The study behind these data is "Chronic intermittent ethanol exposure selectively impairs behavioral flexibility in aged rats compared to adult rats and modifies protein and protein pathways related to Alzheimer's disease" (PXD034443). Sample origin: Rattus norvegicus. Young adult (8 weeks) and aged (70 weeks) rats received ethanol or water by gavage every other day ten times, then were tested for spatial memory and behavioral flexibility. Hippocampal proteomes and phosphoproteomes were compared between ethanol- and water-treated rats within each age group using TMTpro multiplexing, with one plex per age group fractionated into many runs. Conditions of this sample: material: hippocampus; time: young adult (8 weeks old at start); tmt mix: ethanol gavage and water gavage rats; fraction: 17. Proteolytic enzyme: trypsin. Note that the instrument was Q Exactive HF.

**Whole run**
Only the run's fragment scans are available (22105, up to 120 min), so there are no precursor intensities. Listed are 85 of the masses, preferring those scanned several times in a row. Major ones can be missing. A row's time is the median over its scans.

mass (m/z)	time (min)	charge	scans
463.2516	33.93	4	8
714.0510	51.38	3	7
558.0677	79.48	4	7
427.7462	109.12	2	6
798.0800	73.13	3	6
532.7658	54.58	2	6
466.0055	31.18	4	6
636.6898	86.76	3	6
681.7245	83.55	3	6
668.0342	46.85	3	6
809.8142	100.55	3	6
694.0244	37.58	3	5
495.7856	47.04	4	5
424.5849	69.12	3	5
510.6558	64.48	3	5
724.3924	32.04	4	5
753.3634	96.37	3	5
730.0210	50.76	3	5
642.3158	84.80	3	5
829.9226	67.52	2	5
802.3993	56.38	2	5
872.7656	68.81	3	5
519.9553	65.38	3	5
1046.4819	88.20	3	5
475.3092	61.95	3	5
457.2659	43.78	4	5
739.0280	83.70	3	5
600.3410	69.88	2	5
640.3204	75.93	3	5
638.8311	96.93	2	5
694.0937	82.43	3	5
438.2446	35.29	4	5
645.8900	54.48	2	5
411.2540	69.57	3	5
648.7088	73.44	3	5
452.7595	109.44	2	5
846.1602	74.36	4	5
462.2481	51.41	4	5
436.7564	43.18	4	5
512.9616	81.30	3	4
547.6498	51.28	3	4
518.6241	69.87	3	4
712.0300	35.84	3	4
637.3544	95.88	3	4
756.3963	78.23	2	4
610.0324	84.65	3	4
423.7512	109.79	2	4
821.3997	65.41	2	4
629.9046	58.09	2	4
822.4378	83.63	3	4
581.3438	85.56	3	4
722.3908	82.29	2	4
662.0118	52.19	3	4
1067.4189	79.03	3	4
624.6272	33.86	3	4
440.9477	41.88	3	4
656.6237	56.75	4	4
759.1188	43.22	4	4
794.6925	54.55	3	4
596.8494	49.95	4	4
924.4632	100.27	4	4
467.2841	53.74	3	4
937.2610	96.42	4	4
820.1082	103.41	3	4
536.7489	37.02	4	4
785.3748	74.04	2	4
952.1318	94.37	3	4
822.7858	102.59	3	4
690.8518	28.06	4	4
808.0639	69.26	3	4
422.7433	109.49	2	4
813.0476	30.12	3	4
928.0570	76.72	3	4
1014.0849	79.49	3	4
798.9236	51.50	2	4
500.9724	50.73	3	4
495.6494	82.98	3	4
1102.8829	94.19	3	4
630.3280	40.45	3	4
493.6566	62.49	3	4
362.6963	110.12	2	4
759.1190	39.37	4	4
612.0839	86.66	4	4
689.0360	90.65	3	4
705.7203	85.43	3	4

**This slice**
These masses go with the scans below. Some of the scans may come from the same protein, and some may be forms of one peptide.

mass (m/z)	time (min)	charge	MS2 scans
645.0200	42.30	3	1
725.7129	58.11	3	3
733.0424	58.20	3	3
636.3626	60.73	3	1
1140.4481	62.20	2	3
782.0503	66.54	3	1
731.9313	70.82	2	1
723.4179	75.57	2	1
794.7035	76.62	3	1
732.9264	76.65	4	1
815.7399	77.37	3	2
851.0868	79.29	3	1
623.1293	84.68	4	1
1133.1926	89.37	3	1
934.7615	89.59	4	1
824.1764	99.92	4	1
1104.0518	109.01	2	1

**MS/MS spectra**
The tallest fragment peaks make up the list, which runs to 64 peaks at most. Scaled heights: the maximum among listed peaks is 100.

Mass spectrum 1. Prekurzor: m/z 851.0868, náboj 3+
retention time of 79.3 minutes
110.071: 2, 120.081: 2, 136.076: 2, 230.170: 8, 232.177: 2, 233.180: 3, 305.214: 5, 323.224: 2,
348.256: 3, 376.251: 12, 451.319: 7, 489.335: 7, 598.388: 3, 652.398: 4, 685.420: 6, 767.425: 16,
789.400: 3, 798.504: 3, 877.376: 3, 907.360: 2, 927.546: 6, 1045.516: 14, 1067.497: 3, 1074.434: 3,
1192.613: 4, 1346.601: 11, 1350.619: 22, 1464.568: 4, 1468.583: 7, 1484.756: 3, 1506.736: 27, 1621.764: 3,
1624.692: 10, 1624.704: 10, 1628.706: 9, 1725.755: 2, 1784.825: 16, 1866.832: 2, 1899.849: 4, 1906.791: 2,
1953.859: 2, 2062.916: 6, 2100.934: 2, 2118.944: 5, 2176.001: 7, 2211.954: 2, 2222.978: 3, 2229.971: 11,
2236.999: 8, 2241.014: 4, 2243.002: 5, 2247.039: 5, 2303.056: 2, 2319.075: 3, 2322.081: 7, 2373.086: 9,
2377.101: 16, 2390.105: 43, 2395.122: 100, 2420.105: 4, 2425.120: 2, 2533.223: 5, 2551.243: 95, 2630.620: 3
Peak identities: no assignments
Top hit: no peptide assigned

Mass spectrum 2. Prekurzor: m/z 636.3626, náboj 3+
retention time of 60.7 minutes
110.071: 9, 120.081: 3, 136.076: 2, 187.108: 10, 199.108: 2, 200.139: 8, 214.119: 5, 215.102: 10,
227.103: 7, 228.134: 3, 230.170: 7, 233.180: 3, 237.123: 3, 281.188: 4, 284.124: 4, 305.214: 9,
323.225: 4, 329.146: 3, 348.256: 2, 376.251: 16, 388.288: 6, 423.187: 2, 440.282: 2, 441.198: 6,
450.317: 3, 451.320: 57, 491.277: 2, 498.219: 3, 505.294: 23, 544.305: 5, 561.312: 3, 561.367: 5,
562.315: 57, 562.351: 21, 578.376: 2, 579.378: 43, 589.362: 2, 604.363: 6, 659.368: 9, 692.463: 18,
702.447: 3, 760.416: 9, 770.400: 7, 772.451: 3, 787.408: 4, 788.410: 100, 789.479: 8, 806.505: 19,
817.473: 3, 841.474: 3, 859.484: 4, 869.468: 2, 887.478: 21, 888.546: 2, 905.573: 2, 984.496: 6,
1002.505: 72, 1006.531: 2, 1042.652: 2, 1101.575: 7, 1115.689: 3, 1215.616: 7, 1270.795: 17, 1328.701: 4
Peak identities: [(451.320, "y1 +K(tmtpro)"), (579.378, "y2 +Q"), (692.463, "y3 +L"), (806.505, "y4 +N"), (905.573, "y5 +V"), (376.251, "b1 +(tmtpro)-A"), (505.294, "b2 +E"), (562.315, "b3 +G"), (659.368, "b4 +P"), (788.410, "b5 +E"), (887.478, "b6 +V"), (1002.505, "b7 +D"), (1101.575, "b8 +V"), (1215.616, "b9 +N"), (1328.701, "b10 +L"), (561.367, "y2-H2O"), (562.351, "y2-NH3"), (789.479, "y4-NH3"), (888.546, "y5-NH3"), (544.305, "b3-H2O"), (770.400, "b5-H2O"), (869.468, "b6-H2O"), (984.496, "b7-H2O"), (348.256, "a1"), (760.416, "a5"), (859.484, "a6"), (187.108, "internal-VD-CO"), (199.108, "internal-PE-CO"), (200.139, "internal-NL-CO"), (214.119, "internal-VN"), (215.102, "internal-VD"), (227.103, "internal-PE"), (228.134, "internal-NL"), (284.124, "internal-EGP"), (329.146, "internal-DVN"), (441.198, "internal-PEVD"), (305.214, "whole tag")]
Top hit: (tmtpro)-AEGPEVDVNLQK(tmtpro) (prob. 99%)
Protein: AHNAK nucleoprotein (Ahnak, A0ABK0LFP9)

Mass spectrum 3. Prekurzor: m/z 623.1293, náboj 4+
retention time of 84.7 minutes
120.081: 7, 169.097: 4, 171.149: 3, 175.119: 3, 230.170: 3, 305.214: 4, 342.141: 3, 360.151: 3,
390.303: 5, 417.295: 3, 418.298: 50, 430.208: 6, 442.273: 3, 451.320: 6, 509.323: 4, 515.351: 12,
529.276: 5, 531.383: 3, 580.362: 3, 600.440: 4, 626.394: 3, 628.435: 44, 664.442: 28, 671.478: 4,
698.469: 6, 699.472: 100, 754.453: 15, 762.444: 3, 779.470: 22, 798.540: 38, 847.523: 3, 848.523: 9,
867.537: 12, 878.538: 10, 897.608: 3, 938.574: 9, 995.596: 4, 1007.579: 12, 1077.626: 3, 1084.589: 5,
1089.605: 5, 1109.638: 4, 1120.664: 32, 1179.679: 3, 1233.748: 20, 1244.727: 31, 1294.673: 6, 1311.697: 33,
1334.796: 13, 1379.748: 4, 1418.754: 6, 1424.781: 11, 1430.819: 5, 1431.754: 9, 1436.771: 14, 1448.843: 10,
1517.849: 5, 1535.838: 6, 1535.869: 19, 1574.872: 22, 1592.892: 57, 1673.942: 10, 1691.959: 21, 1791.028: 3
Peak identities: [(175.119, "y1 +R"), (664.442, "y3 +GK(tmtpro)"), (779.470, "y4 +N(deam)"), (878.538, "y5 +V"), (1007.579, "y6 +E"), (1120.664, "y7 +I"), (1233.748, "y8 +I"), (1334.796, "y9 +T"), (1448.843, "y10 +N"), (1535.869, "y11 +S"), (1592.892, "y12 +G"), (1691.959, "y13 +V"), (1791.028, "y14 +V"), (418.298, "b1 +(tmtpro)-L"), (515.351, "b2 +P"), (628.435, "b3 +L"), (699.472, "b4 +A"), (798.540, "b5 +V"), (897.608, "b6 +V"), (762.444, "y4-NH3"), (1430.819, "y10-H2O"), (1517.849, "y11-H2O"), (1574.872, "y12-H2O"), (1673.942, "y13-H2O"), (390.303, "a1"), (600.440, "a3"), (671.478, "a4"), (360.151, "internal-GSNT"), (305.214, "whole tag")]
Top hit: (tmtpro)-LPLAVVGSNTIIEVN(deam)GK(tmtpro)R (prob. 99%)
Protein: Septin-7 (Septin7, Q9WVC0)

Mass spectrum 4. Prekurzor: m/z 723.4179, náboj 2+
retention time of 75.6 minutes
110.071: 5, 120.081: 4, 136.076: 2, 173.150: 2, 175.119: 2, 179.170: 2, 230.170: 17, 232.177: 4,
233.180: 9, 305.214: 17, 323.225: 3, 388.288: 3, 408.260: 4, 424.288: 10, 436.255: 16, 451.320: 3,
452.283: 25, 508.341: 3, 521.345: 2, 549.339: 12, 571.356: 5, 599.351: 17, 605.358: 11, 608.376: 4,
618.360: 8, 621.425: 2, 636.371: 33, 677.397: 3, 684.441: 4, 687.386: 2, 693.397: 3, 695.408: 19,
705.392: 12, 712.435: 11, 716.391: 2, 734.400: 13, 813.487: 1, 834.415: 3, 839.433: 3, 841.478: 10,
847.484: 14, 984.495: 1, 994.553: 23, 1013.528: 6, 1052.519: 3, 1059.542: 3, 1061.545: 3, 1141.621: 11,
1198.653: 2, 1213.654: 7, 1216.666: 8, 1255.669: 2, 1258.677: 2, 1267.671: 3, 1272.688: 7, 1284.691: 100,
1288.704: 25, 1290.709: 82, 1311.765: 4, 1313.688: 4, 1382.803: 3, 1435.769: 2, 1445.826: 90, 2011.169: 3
Peak identities: [(451.320, "y1 +K(tmtpro)"), (508.341, "y2 +G"), (605.358, "y3 +N(-nh3)"), (734.400, "y4 +E"), (847.484, "y5 +L"), (994.553, "y6 +F"), (452.283, "b1 +(tmtpro)-F"), (599.351, "b2 +F"), (712.435, "b3 +L"), (841.478, "b4 +E"), (716.391, "y4-H2O"), (424.288, "a1"), (571.356, "a2"), (684.441, "a3"), (813.487, "a4"), (1445.826, "prec"), (120.081, "imm(F)"), (305.214, "whole tag")]
Top hit: (tmtpro)-FFLEN(-nh3)GK(tmtpro) (prob. 90%)
Protein: Synaptic vesicle glycoprotein 2A (Sv2a, Q02563)

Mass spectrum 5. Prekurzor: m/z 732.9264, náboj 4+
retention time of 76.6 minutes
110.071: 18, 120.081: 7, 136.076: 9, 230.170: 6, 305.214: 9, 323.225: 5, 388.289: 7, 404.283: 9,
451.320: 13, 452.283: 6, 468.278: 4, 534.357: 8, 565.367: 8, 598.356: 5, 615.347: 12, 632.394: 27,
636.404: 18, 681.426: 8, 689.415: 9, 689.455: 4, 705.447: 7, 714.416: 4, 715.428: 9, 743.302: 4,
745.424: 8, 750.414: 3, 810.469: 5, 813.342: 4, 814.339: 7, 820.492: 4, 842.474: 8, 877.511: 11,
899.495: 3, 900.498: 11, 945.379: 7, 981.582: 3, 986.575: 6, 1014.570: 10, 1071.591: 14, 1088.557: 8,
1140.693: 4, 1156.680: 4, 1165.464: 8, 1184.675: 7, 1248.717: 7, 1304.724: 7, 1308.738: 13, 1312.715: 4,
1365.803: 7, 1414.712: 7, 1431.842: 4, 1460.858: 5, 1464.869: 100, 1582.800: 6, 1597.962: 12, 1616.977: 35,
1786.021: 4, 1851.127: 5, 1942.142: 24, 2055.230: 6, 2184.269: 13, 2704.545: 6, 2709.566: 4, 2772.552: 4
Peak identities: [(451.320, "y1 +K(tmtpro)"), (598.356, "y2 +M(ox)"), (745.424, "y3 +F"), (1312.715, "y8"), (452.283, "b1 +(tmtpro)-F"), (565.367, "b2 +I"), (636.404, "b3 +A"), (820.492, "b5 +PS"), (877.511, "b6 +G"), (1014.570, "b7 +H"), (1071.591, "b8 +G"), (1184.675, "b9 +L"), (1616.977, "b10 +K(tmtpro)"), (1942.142, "b13 +PLD"), (2055.230, "b14 +I"), (2184.269, "b15 +E"), (534.357, "y2-CH4SO"), (681.426, "y3-CH4SO"), (810.469, "y4-CH4SO"), (1248.717, "y8-CH4SO"), (1851.127, "y11-CH4SO"), (986.575, "a7"), (1156.680, "a9"), (110.071, "imm(H)"), (120.081, "imm(F)"), (305.214, "whole tag")]
Top hit: (tmtpro)-FIAPSGHGLK(tmtpro)PLDIEFM(ox)K(tmtpro) (prob. 99%)
Protein: Septin-7 (Septin7, Q9WVC0)

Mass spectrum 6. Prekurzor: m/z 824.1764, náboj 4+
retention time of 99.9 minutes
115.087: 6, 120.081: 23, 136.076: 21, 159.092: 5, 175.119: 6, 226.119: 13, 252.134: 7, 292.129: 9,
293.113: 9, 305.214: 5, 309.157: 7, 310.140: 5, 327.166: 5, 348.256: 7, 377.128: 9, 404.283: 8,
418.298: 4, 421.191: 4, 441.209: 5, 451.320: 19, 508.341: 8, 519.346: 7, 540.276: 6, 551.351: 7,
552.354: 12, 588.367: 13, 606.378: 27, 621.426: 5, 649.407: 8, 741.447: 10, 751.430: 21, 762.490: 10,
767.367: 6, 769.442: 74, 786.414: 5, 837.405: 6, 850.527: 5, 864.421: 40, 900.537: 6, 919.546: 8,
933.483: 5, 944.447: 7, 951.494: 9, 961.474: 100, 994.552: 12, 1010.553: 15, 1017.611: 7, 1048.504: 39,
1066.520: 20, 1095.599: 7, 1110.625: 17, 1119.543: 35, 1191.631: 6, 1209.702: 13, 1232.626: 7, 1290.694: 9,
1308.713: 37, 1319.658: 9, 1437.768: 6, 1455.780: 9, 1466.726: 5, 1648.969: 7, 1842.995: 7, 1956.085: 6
Peak identities: [(175.119, "y1 +R"), (767.367, "y6"), (864.421, "y7 +P"), (961.474, "y8 +P"), (1048.504, "y9 +S"), (1119.543, "y10 +A"), (1232.626, "y11 +I"), (1319.658, "y12 +S"), (1466.726, "y13 +F"), (519.346, "b2 +(tmtpro)-TL"), (606.378, "b3 +S"), (769.442, "b4 +Y"), (994.552, "b6 +PQ"), (1095.599, "b7 +T"), (1308.713, "b9 +NV"), (1455.780, "b10 +F"), (944.447, "y8-NH3"), (588.367, "b3-H2O"), (751.430, "b4-H2O"), (1191.631, "b8-H2O"), (1290.694, "b9-H2O"), (1437.768, "b10-H2O"), (741.447, "a4"), (226.119, "internal-PQ"), (293.113, "internal-YE"), (309.157, "internal-PQT-H2O"), (327.166, "internal-PQT"), (421.191, "internal-IC(cam)F"), (441.209, "internal-PQTN"), (540.276, "internal-PQTNV"), (120.081, "imm(F)"), (136.076, "imm(Y)"), (305.214, "whole tag")]
Top hit: (tmtpro)-TLSYPQTNVFVIC(cam)FSIASPPSYENVR (prob. 99%)
Protein: Rho-related GTP-binding protein RhoG (Rhog, Q32PX6)

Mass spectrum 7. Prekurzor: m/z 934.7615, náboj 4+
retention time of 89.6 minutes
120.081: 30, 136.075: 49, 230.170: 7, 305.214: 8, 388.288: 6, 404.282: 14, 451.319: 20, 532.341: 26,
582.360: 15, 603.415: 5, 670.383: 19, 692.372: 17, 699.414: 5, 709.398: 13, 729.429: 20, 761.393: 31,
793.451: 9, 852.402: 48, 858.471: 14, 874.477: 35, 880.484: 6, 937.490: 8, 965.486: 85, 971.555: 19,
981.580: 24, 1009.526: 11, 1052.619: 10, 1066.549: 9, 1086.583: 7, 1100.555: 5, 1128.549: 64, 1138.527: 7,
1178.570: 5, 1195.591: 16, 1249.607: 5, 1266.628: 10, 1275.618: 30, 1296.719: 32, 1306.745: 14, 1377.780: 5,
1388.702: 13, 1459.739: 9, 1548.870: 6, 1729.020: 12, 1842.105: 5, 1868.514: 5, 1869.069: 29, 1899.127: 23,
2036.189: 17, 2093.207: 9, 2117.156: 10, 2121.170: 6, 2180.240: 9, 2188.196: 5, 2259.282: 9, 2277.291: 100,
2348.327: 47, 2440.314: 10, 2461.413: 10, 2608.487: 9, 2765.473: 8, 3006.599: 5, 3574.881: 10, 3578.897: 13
Peak identities: [(451.319, "y1 +K(tmtpro)"), (582.360, "y2 +M"), (729.429, "y3 +F"), (858.471, "y4 +E"), (971.555, "y5 +I"), (1086.583, "y6 +D"), (1296.719, "y8 +PL"), (1729.020, "y9 +K(tmtpro)"), (1842.105, "y10 +L"), (1899.127, "y11 +G"), (2036.189, "y12 +H"), (2093.207, "y13 +G"), (2180.240, "y14 +S"), (2277.291, "y15 +P"), (2348.327, "y16 +A"), (2461.413, "y17 +I"), (2608.487, "y18 +F"), (404.282, "b1 +(tmtpro)-V"), (532.341, "b2 +Q"), (692.372, "b3 +C(cam)"), (852.402, "b4 +C(cam)"), (965.486, "b5 +L"), (1128.549, "b6 +Y"), (1275.618, "b7 +F"), (1388.702, "b8 +I"), (1459.739, "b9 +A"), (2440.314, "b16"), (2765.473, "b19 +PLD"), (2259.282, "y15-H2O"), (937.490, "a5"), (1100.555, "a6"), (1868.514, "prec++"), (603.415, "internal-GLK(tmtpro)"), (120.081, "imm(F)"), (136.075, "imm(Y)"), (305.214, "whole tag")]
Top hit: (tmtpro)-VQC(cam)C(cam)LYFIAPSGHGLK(tmtpro)PLDIEFMK(tmtpro) (prob. 99%)
Protein: Septin-7 (Septin7, Q9WVC0)

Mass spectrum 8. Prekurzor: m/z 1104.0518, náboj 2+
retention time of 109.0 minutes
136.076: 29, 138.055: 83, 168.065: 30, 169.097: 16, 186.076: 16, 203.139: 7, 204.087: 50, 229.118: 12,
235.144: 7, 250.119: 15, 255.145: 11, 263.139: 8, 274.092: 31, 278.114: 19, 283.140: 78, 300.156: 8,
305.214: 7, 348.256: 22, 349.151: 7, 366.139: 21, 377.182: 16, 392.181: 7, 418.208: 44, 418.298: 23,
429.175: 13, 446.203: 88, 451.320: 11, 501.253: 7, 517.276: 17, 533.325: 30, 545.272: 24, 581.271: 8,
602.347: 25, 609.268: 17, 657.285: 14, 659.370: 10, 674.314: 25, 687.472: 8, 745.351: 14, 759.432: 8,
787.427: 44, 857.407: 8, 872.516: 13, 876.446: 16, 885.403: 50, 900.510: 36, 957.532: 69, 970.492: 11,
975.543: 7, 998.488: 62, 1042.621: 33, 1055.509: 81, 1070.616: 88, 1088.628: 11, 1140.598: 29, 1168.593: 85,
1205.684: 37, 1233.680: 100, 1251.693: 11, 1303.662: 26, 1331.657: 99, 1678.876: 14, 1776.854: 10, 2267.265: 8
Peak identities: [(203.139, "y2 +AI"), (876.446, "y8"), (418.298, "b1 +(tmtpro)-L"), (533.325, "b2 +D"), (885.403, "b5 +S(ph)GQ"), (998.488, "b6 +L"), (1055.509, "b7 +G"), (1168.593, "b8 +L"), (1331.657, "b9 +Y"), (1776.854, "b13"), (602.347, "b3-H3PO4"), (659.370, "b4-H3PO4"), (787.427, "b5-H3PO4"), (900.510, "b6-H3PO4"), (957.532, "b7-H3PO4"), (1070.616, "b8-H3PO4"), (1233.680, "b9-H3PO4"), (1678.876, "b13-H3PO4"), (857.407, "a5"), (970.492, "a6"), (1140.598, "a8"), (1303.662, "a9"), (169.097, "internal-PA"), (229.118, "internal-VE"), (235.144, "internal-YV-CO"), (250.119, "internal-NY-CO"), (263.139, "internal-YV"), (278.114, "internal-NY"), (283.140, "internal-PAN"), (300.156, "internal-VEA"), (349.151, "internal-ANY"), (377.182, "internal-NYV"), (392.181, "internal-YVE"), (446.203, "internal-YPAN"), (545.272, "internal-PANYV"), (674.314, "internal-PANYVE"), (136.076, "imm(Y)"), (305.214, "whole tag")]
Top hit: (tmtpro)-LDS(ph)GQLGLYPANYVEAI (prob. 98%)
Protein: Protein kinase C and casein kinase substrate in neurons protein 1 (Pacsin1, Q9Z0W5)

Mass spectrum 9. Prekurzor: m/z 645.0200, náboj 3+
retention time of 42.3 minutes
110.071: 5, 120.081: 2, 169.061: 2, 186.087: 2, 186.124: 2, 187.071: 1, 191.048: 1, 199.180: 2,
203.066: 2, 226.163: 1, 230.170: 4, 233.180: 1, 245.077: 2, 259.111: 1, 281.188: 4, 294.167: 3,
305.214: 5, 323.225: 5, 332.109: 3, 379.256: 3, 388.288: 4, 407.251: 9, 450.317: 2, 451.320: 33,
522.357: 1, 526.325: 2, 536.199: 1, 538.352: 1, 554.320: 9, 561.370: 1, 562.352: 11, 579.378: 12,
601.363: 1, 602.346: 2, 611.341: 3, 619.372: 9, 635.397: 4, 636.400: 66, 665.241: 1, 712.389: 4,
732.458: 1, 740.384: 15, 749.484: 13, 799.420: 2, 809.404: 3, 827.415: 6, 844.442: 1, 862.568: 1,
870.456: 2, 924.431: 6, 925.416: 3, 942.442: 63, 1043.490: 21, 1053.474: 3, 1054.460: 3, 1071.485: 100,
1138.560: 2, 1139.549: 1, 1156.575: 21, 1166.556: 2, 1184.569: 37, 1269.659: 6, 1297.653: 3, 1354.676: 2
Peak identities: [(451.320, "y1 +K(tmtpro)"), (226.163, "y1++"), (579.378, "y2 +Q"), (636.400, "y3 +G"), (749.484, "y4 +I"), (862.568, "y5 +L"), (294.167, "b2 +RH"), (407.251, "b3 +I"), (554.320, "b4 +F"), (611.341, "b5 +G"), (740.384, "b6 +E"), (827.415, "b7 +S"), (942.442, "b8 +D"), (1071.485, "b9 +E"), (1184.569, "b10 +L"), (1297.653, "b11 +I"), (1354.676, "b12 +G"), (561.370, "y2-H2O"), (562.352, "y2-NH3"), (619.372, "y3-NH3"), (732.458, "y4-NH3"), (809.404, "b7-H2O"), (924.431, "b8-H2O"), (925.416, "b8-NH3"), (1053.474, "b9-H2O"), (1054.460, "b9-NH3"), (1166.556, "b10-H2O"), (379.256, "a3"), (526.325, "a4"), (712.389, "a6"), (799.420, "a7"), (1043.490, "a9"), (1156.575, "a10"), (1269.659, "a11"), (169.061, "internal-GE-H2O"), (186.087, "internal-GQ"), (187.071, "internal-GE"), (203.066, "internal-SD"), (245.077, "internal-DE"), (332.109, "internal-ESD"), (110.071, "imm(H)"), (120.081, "imm(F)"), (305.214, "whole tag")]
Top hit: RHIFGESDELIGQK(tmtpro) (prob. 99%)
Protein: Triosephosphate isomerase (Tpi1, P48500)

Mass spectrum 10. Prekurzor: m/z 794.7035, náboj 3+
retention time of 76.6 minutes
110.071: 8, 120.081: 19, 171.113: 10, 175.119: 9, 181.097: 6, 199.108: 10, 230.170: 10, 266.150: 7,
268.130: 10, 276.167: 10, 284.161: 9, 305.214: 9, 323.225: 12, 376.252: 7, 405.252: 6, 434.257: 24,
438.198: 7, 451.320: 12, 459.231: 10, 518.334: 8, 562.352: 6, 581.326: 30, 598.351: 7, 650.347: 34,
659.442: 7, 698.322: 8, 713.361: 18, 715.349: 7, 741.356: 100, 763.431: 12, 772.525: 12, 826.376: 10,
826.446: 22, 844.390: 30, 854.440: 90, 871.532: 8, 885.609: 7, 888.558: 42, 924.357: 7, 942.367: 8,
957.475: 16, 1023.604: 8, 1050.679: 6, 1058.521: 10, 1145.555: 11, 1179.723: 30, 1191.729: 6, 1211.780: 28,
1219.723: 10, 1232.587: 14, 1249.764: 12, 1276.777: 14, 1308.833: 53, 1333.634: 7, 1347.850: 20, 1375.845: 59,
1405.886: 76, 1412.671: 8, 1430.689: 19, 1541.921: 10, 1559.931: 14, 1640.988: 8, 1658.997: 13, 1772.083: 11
Peak identities: [(175.119, "y1 +R"), (276.167, "y2 +T"), (942.367, "y7"), (434.257, "b1 +(tmtpro)-E"), (581.326, "b2 +F"), (741.356, "b3 +C(cam)"), (854.440, "b4 +I"), (459.231, "y4-H3PO4"), (715.349, "y6-H3PO4"), (844.390, "y7-H3PO4"), (924.357, "y7-H2O"), (957.475, "y8-H3PO4"), (1058.521, "y9-H3PO4"), (1145.555, "y10-H3PO4"), (1232.587, "y11-H3PO4"), (1333.634, "y12-H3PO4"), (1430.689, "y13-H3PO4"), (713.361, "a3"), (826.446, "a4"), (120.081, "imm(F)"), (305.214, "whole tag")]
Top hit: (tmtpro)-EFC(cam)IPTSSTIEQQNS(ph)TR (prob. 95%)
Protein: Mu-type opioid receptor (Oprm1, P33535)

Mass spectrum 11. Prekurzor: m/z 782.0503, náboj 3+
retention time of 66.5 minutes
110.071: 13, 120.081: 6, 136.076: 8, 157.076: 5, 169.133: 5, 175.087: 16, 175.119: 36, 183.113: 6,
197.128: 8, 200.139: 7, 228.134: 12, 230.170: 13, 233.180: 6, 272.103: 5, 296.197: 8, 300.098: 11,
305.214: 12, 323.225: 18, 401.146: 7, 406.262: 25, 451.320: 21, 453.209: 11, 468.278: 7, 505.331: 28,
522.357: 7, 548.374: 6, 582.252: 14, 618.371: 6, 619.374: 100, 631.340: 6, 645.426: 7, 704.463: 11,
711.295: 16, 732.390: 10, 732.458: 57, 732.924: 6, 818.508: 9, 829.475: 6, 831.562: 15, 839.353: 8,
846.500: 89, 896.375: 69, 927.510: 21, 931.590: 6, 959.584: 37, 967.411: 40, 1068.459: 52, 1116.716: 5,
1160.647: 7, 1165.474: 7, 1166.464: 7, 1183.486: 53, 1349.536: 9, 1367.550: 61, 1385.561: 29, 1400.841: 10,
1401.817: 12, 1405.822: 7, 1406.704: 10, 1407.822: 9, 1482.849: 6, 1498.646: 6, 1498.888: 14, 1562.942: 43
Peak identities: [(175.119, "y1 +R"), (453.209, "y3 +YD"), (582.252, "y4 +E"), (711.295, "y5 +E"), (839.353, "y6 +Q"), (896.375, "y7 +G"), (967.411, "y8 +A"), (1068.459, "y9 +T"), (1183.486, "y10 +D"), (1385.561, "y11 +W(ox)"), (1498.646, "y12 +L"), (406.262, "b1 +(tmtpro)-T"), (505.331, "b2 +V"), (619.374, "b3 +N"), (732.458, "b4 +L"), (846.500, "b5 +N"), (959.584, "b6 +L"), (1165.474, "y10-H2O"), (1166.464, "y10-NH3"), (1367.550, "y11-H2O"), (829.475, "b5-NH3"), (704.463, "a4"), (818.508, "a5"), (931.590, "a6"), (200.139, "internal-NL-CO"), (228.134, "internal-NL"), (136.076, "imm(Y)"), (305.214, "whole tag")]
Top hit: (tmtpro)-TVNLNLW(ox)DTAGQEEYDR (prob. 90%)
Protein: Rho-related GTP-binding protein RhoG (Rhog, Q32PX6)

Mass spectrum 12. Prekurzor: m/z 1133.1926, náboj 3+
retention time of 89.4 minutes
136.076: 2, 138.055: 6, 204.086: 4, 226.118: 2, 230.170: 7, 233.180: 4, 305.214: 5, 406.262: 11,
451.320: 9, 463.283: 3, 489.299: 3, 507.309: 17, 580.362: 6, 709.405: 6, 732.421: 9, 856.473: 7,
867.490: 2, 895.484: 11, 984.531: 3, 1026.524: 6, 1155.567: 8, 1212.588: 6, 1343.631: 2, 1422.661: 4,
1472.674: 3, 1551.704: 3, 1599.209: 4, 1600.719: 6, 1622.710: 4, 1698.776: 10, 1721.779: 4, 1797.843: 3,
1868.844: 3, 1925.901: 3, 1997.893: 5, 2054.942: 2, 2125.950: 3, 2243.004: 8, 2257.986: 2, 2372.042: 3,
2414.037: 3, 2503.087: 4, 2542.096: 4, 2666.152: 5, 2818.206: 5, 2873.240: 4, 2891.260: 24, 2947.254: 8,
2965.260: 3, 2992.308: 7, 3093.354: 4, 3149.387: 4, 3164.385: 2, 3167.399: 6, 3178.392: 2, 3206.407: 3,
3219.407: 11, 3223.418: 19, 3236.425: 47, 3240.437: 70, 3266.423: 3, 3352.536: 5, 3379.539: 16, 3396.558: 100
Peak identities: [(451.320, "y1 +K(tmtpro)"), (580.362, "y2 +E"), (709.405, "y3 +E"), (856.473, "y4 +F"), (984.531, "y5 +Q"), (1551.704, "y9"), (1698.776, "y10 +F"), (1797.843, "y11 +V"), (1925.901, "y12 +Q"), (2054.942, "y13 +E"), (2243.004, "y15 +GM"), (2372.042, "y16 +E"), (2503.087, "y17 +M"), (2666.152, "y18 +Y"), (2891.260, "y20 +PQ"), (2992.308, "y21 +T"), (406.262, "b1 +(tmtpro)-T"), (507.309, "b2 +T"), (732.421, "b4 +PQ"), (895.484, "b5 +Y"), (1026.524, "b6 +M"), (1155.567, "b7 +E"), (1212.588, "b8 +G"), (1343.631, "b9 +M"), (1472.674, "b10 +E"), (1600.719, "b11 +Q"), (1997.893, "b14 +VFE(na)"), (2125.950, "b15 +Q"), (2414.037, "b17 +C(cam)Q"), (2542.096, "b18 +Q"), (2818.206, "b20 +FE"), (2947.254, "b21 +E"), (2873.240, "y20-H2O"), (489.299, "b2-H2O"), (867.490, "a5"), (136.076, "imm(Y)"), (305.214, "whole tag")]
Top hit: (tmtpro)-TTPQYMEGMEQVFEQC(cam)QQFEEK(tmtpro) plus a sodium ion in place of a proton (+21.982 Da), site not determined (prob. 90%)
Protein: Protein kinase C and casein kinase substrate in neurons protein 1 (Pacsin1, Q9Z0W5)

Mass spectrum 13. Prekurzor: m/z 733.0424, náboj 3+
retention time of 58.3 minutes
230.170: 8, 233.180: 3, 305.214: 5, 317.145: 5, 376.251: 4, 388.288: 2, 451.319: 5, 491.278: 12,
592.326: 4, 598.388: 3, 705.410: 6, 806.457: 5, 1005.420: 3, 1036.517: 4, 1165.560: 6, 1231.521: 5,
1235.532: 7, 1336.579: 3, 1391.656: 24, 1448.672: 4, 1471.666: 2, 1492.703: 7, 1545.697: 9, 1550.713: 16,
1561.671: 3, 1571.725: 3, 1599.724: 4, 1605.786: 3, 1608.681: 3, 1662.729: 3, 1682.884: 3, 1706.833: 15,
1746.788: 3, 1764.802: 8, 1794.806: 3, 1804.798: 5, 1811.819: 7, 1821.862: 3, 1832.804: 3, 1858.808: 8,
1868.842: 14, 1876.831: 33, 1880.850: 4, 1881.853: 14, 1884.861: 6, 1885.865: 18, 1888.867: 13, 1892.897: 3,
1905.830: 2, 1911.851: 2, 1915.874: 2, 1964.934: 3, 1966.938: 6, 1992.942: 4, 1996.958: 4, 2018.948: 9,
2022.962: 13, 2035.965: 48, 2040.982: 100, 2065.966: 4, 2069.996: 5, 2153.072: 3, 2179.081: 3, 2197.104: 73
Peak identities: [(451.319, "y1 +K(tmtpro)"), (598.388, "y2 +F"), (1165.560, "y6"), (1391.656, "y8 +PE"), (1492.703, "y9 +T"), (1605.786, "y10 +L"), (1706.833, "y11 +T"), (1821.862, "y12 +D"), (376.251, "b1 +(tmtpro)-A"), (491.278, "b2 +D"), (592.326, "b3 +T"), (705.410, "b4 +L"), (806.457, "b5 +T"), (1471.666, "b10"), (1599.724, "b11 +Q"), (1746.788, "b12 +F"), (1571.725, "a11"), (2197.104, "prec"), (305.214, "whole tag")]
Top hit: (tmtpro)-ADTLTPEEC(cam)QQFK(tmtpro) with a sodium ion in place of a proton (+21.982 Da); the site is not settled (prob. 90%)
Protein: Septin-7 (Septin7, Q9WVC0)

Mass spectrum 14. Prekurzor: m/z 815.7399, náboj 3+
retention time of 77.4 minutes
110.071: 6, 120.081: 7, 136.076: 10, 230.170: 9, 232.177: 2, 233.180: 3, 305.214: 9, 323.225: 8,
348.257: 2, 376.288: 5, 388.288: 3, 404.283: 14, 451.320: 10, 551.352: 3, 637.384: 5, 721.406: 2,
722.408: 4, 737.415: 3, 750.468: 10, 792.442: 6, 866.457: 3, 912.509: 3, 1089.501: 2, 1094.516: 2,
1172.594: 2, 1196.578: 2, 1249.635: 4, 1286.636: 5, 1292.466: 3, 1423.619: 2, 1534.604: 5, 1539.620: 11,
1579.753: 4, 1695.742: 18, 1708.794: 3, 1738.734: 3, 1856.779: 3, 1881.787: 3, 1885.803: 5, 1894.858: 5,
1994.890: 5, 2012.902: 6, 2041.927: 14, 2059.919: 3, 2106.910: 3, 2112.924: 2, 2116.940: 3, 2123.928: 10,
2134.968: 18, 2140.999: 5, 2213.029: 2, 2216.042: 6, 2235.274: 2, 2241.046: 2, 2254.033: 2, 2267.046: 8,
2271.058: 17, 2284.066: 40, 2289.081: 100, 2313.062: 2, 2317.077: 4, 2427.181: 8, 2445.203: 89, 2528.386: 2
Peak identities: no assignments
Top hit: unassigned

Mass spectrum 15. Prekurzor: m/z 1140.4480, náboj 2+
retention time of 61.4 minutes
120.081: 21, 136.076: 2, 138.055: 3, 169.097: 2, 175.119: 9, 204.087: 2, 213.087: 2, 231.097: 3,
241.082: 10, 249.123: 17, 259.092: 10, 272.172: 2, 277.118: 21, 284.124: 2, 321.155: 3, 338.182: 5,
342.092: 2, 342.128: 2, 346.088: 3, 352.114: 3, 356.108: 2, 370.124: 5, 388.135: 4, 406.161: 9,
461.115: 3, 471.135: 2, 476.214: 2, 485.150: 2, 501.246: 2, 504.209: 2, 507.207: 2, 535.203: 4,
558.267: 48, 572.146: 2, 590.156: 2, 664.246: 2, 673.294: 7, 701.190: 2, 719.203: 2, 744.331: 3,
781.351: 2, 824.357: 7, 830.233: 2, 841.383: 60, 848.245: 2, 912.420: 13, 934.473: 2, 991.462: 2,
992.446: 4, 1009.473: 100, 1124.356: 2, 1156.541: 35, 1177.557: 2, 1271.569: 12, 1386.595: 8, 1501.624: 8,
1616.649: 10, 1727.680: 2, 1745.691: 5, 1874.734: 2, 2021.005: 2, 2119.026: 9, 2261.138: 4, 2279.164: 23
Peak identities: [(175.119, "y1 +R"), (338.182, "y2 +Y"), (501.246, "y3 +Y"), (558.267, "y4 +G"), (673.294, "y5 +D"), (744.331, "y6 +A"), (841.383, "y7 +P"), (912.420, "y8 +A"), (1009.473, "y9 +P"), (1156.541, "y10 +F"), (1271.569, "y11 +D"), (1386.595, "y12 +D"), (1501.624, "y13 +D"), (1616.649, "y14 +D"), (1745.691, "y15 +E"), (1874.734, "y16 +E"), (277.118, "b2 +FE"), (406.161, "b3 +E"), (535.203, "b4 +E"), (664.246, "b5 +E"), (1124.356, "b9"), (321.155, "y2-NH3"), (824.357, "y7-NH3"), (991.462, "y9-H2O"), (992.446, "y9-NH3"), (1727.680, "y15-H2O"), (249.123, "a2"), (507.207, "a4"), (169.097, "internal-PA"), (231.097, "internal-EE-CO"), (241.082, "internal-EE-H2O"), (259.092, "internal-EE"), (284.124, "internal-PAD"), (346.088, "internal-DDD"), (370.124, "internal-EEE-H2O"), (388.135, "internal-EEE"), (461.115, "internal-DDDD"), (504.209, "internal-PADGY"), (120.081, "imm(F)"), (136.076, "imm(Y)")]
Top hit: FEEEEDDDDFPAPADGYYR (prob. 99%)
Protein: Synaptic vesicle glycoprotein 2A (Sv2a, Q02563)

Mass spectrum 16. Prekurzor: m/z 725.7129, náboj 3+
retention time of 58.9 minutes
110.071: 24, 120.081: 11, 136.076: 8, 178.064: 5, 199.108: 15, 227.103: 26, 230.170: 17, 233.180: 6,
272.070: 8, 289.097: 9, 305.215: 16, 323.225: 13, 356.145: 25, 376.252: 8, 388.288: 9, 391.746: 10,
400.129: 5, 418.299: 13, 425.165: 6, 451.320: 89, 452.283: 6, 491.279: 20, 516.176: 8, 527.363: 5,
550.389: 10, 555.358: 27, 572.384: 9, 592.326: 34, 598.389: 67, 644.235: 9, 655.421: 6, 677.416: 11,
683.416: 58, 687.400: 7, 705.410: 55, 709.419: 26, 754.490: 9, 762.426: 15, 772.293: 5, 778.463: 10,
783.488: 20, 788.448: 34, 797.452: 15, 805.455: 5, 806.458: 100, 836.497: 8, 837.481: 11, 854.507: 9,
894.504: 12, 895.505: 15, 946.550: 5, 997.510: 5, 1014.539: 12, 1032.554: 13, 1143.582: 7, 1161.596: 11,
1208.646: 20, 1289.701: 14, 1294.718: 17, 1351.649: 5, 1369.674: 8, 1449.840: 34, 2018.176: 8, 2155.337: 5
Relative to scan 13, this peptide measures about 21.99 Da lighter. The peaks in common include scan 13's b1, b2, b3, b4, b5, y1 and y2. Shifted by that mass: that scan's y6 to 1143.582, y8 to 1369.674.
Peak identities: [(451.320, "y1 +K(tmtpro)"), (598.389, "y2 +F"), (854.507, "y4 +QQ"), (1014.539, "y5 +C(cam)"), (1143.582, "y6 +E"), (1369.674, "y8 +PE"), (376.252, "b1 +(tmtpro)-A"), (491.279, "b2 +D"), (592.326, "b3 +T"), (705.410, "b4 +L"), (806.458, "b5 +T"), (1032.554, "b7 +PE"), (1161.596, "b8 +E"), (709.419, "y3-NH3"), (836.497, "y4-H2O"), (837.481, "y4-NH3"), (997.510, "y5-NH3"), (687.400, "b4-H2O"), (788.448, "b5-H2O"), (677.416, "a4"), (778.463, "a5"), (199.108, "internal-TP"), (227.103, "internal-PE"), (289.097, "internal-C(cam)Q"), (356.145, "internal-PEE"), (516.176, "internal-PEEC(cam)"), (644.235, "internal-PEEC(cam)Q"), (772.293, "internal-PEEC(cam)QQ"), (120.081, "imm(F)"), (305.215, "whole tag")]
Top hit: (tmtpro)-ADTLTPEEC(cam)QQFK(tmtpro) (prob. 99%)
Protein: Septin-7 (Septin7, Q9WVC0)

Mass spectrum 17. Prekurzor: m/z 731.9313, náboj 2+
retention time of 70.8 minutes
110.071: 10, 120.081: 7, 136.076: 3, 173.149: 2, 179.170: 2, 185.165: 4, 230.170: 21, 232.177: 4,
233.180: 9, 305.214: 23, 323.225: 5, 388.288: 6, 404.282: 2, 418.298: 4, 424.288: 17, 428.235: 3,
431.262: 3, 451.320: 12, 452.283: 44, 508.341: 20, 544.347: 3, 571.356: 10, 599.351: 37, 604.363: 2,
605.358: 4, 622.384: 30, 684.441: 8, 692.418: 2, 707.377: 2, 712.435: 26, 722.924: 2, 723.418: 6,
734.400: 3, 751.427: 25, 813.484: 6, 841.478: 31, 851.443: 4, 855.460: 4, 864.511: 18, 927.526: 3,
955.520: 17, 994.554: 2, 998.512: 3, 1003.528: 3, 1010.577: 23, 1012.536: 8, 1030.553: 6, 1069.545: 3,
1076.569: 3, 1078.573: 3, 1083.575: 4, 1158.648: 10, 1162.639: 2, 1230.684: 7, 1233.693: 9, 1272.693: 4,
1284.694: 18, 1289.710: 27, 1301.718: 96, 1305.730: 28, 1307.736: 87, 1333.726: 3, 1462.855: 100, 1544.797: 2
Relative to scan 4, the neutral mass is about 17.03 Da heavier. The peaks in common include that scan's b1, b2, b3, b4, y1 and y2. Moved by the same mass: scan 4's y3 to 622.384, y4 to 751.427, y5 to 864.511.
Peak identities: [(451.320, "y1 +K(tmtpro)"), (508.341, "y2 +G"), (622.384, "y3 +N"), (751.427, "y4 +E"), (864.511, "y5 +L"), (452.283, "b1 +(tmtpro)-F"), (599.351, "b2 +F"), (712.435, "b3 +L"), (841.478, "b4 +E"), (955.520, "b5 +N"), (1012.536, "b6 +G"), (605.358, "y3-NH3"), (734.400, "y4-NH3"), (994.554, "y6-NH3"), (424.288, "a1"), (571.356, "a2"), (684.441, "a3"), (813.484, "a4"), (927.526, "a5"), (722.924, "prec-H2O++"), (723.418, "prec-NH3++"), (1462.855, "prec"), (120.081, "imm(F)"), (305.214, "whole tag")]
Top hit: (tmtpro)-FFLENGK(tmtpro) (prob. 99%)
Protein: Synaptic vesicle glycoprotein 2A (Sv2a, Q02563)

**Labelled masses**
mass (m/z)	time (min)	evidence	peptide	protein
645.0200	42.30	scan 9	RHIFGESDELIGQK(tmtpro)	Tpi1
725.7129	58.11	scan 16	(tmtpro)-ADTLTPEEC(cam)QQFK(tmtpro)	Septin7
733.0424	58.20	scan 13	(tmtpro)-ADTLTPEEC(cam)QQFK(tmtpro) with a sodium ion in place of a proton (+21.982 Da) (unlocalised)	Septin7
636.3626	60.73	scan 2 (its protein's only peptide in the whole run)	(tmtpro)-AEGPEVDVNLQK(tmtpro)	Ahnak (rests on one peptide)
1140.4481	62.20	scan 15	FEEEEDDDDFPAPADGYYR	Sv2a
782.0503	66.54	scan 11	(tmtpro)-TVNLNLW(ox)DTAGQEEYDR	Rhog
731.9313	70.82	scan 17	(tmtpro)-FFLENGK(tmtpro)	Sv2a
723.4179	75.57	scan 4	(tmtpro)-FFLEN(-nh3)GK(tmtpro)	Sv2a
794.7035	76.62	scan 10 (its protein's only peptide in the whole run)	(tmtpro)-EFC(cam)IPTSSTIEQQNS(ph)TR	Oprm1 (rests on one peptide)
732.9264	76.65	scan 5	(tmtpro)-FIAPSGHGLK(tmtpro)PLDIEFM(ox)K(tmtpro)	Septin7
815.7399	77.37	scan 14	unknown	-
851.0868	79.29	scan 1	unknown	-
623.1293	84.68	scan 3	(tmtpro)-LPLAVVGSNTIIEVN(deam)GK(tmtpro)R	Septin7
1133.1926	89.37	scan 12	(tmtpro)-TTPQYMEGMEQVFEQC(cam)QQFEEK(tmtpro) with a sodium ion in place of a proton (+21.982 Da); the site is not settled	Pacsin1
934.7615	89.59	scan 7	(tmtpro)-VQC(cam)C(cam)LYFIAPSGHGLK(tmtpro)PLDIEFMK(tmtpro)	Septin7
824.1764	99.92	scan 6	(tmtpro)-TLSYPQTNVFVIC(cam)FSIASPPSYENVR	Rhog
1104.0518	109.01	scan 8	(tmtpro)-LDS(ph)GQLGLYPANYVEAI	Pacsin1

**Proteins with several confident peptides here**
- Scans 3, 5, 7, 13 and 16: 4 peptides of Septin-7 (Septin7, Q9WVC0). These scans cover residues 157-180, 195-207 and 243-260 of its 436 residues.
- Scans 4, 15 and 17: 2 peptides of Synaptic vesicle glycoprotein 2A (Sv2a, Q02563). These scans cover residues 49-67 and 360-366 of its 742 residues.
- Scans 6 and 11: 2 peptides of Rho-related GTP-binding protein RhoG (Rhog, Q32PX6). These scans cover residues 50-66 and 69-94 of its 191 residues.
- Scans 8 and 12: 2 peptides of Protein kinase C and casein kinase substrate in neurons protein 1 (Pacsin1, Q9Z0W5). These scans cover residues 216-237 and 425-441 of its 441 residues.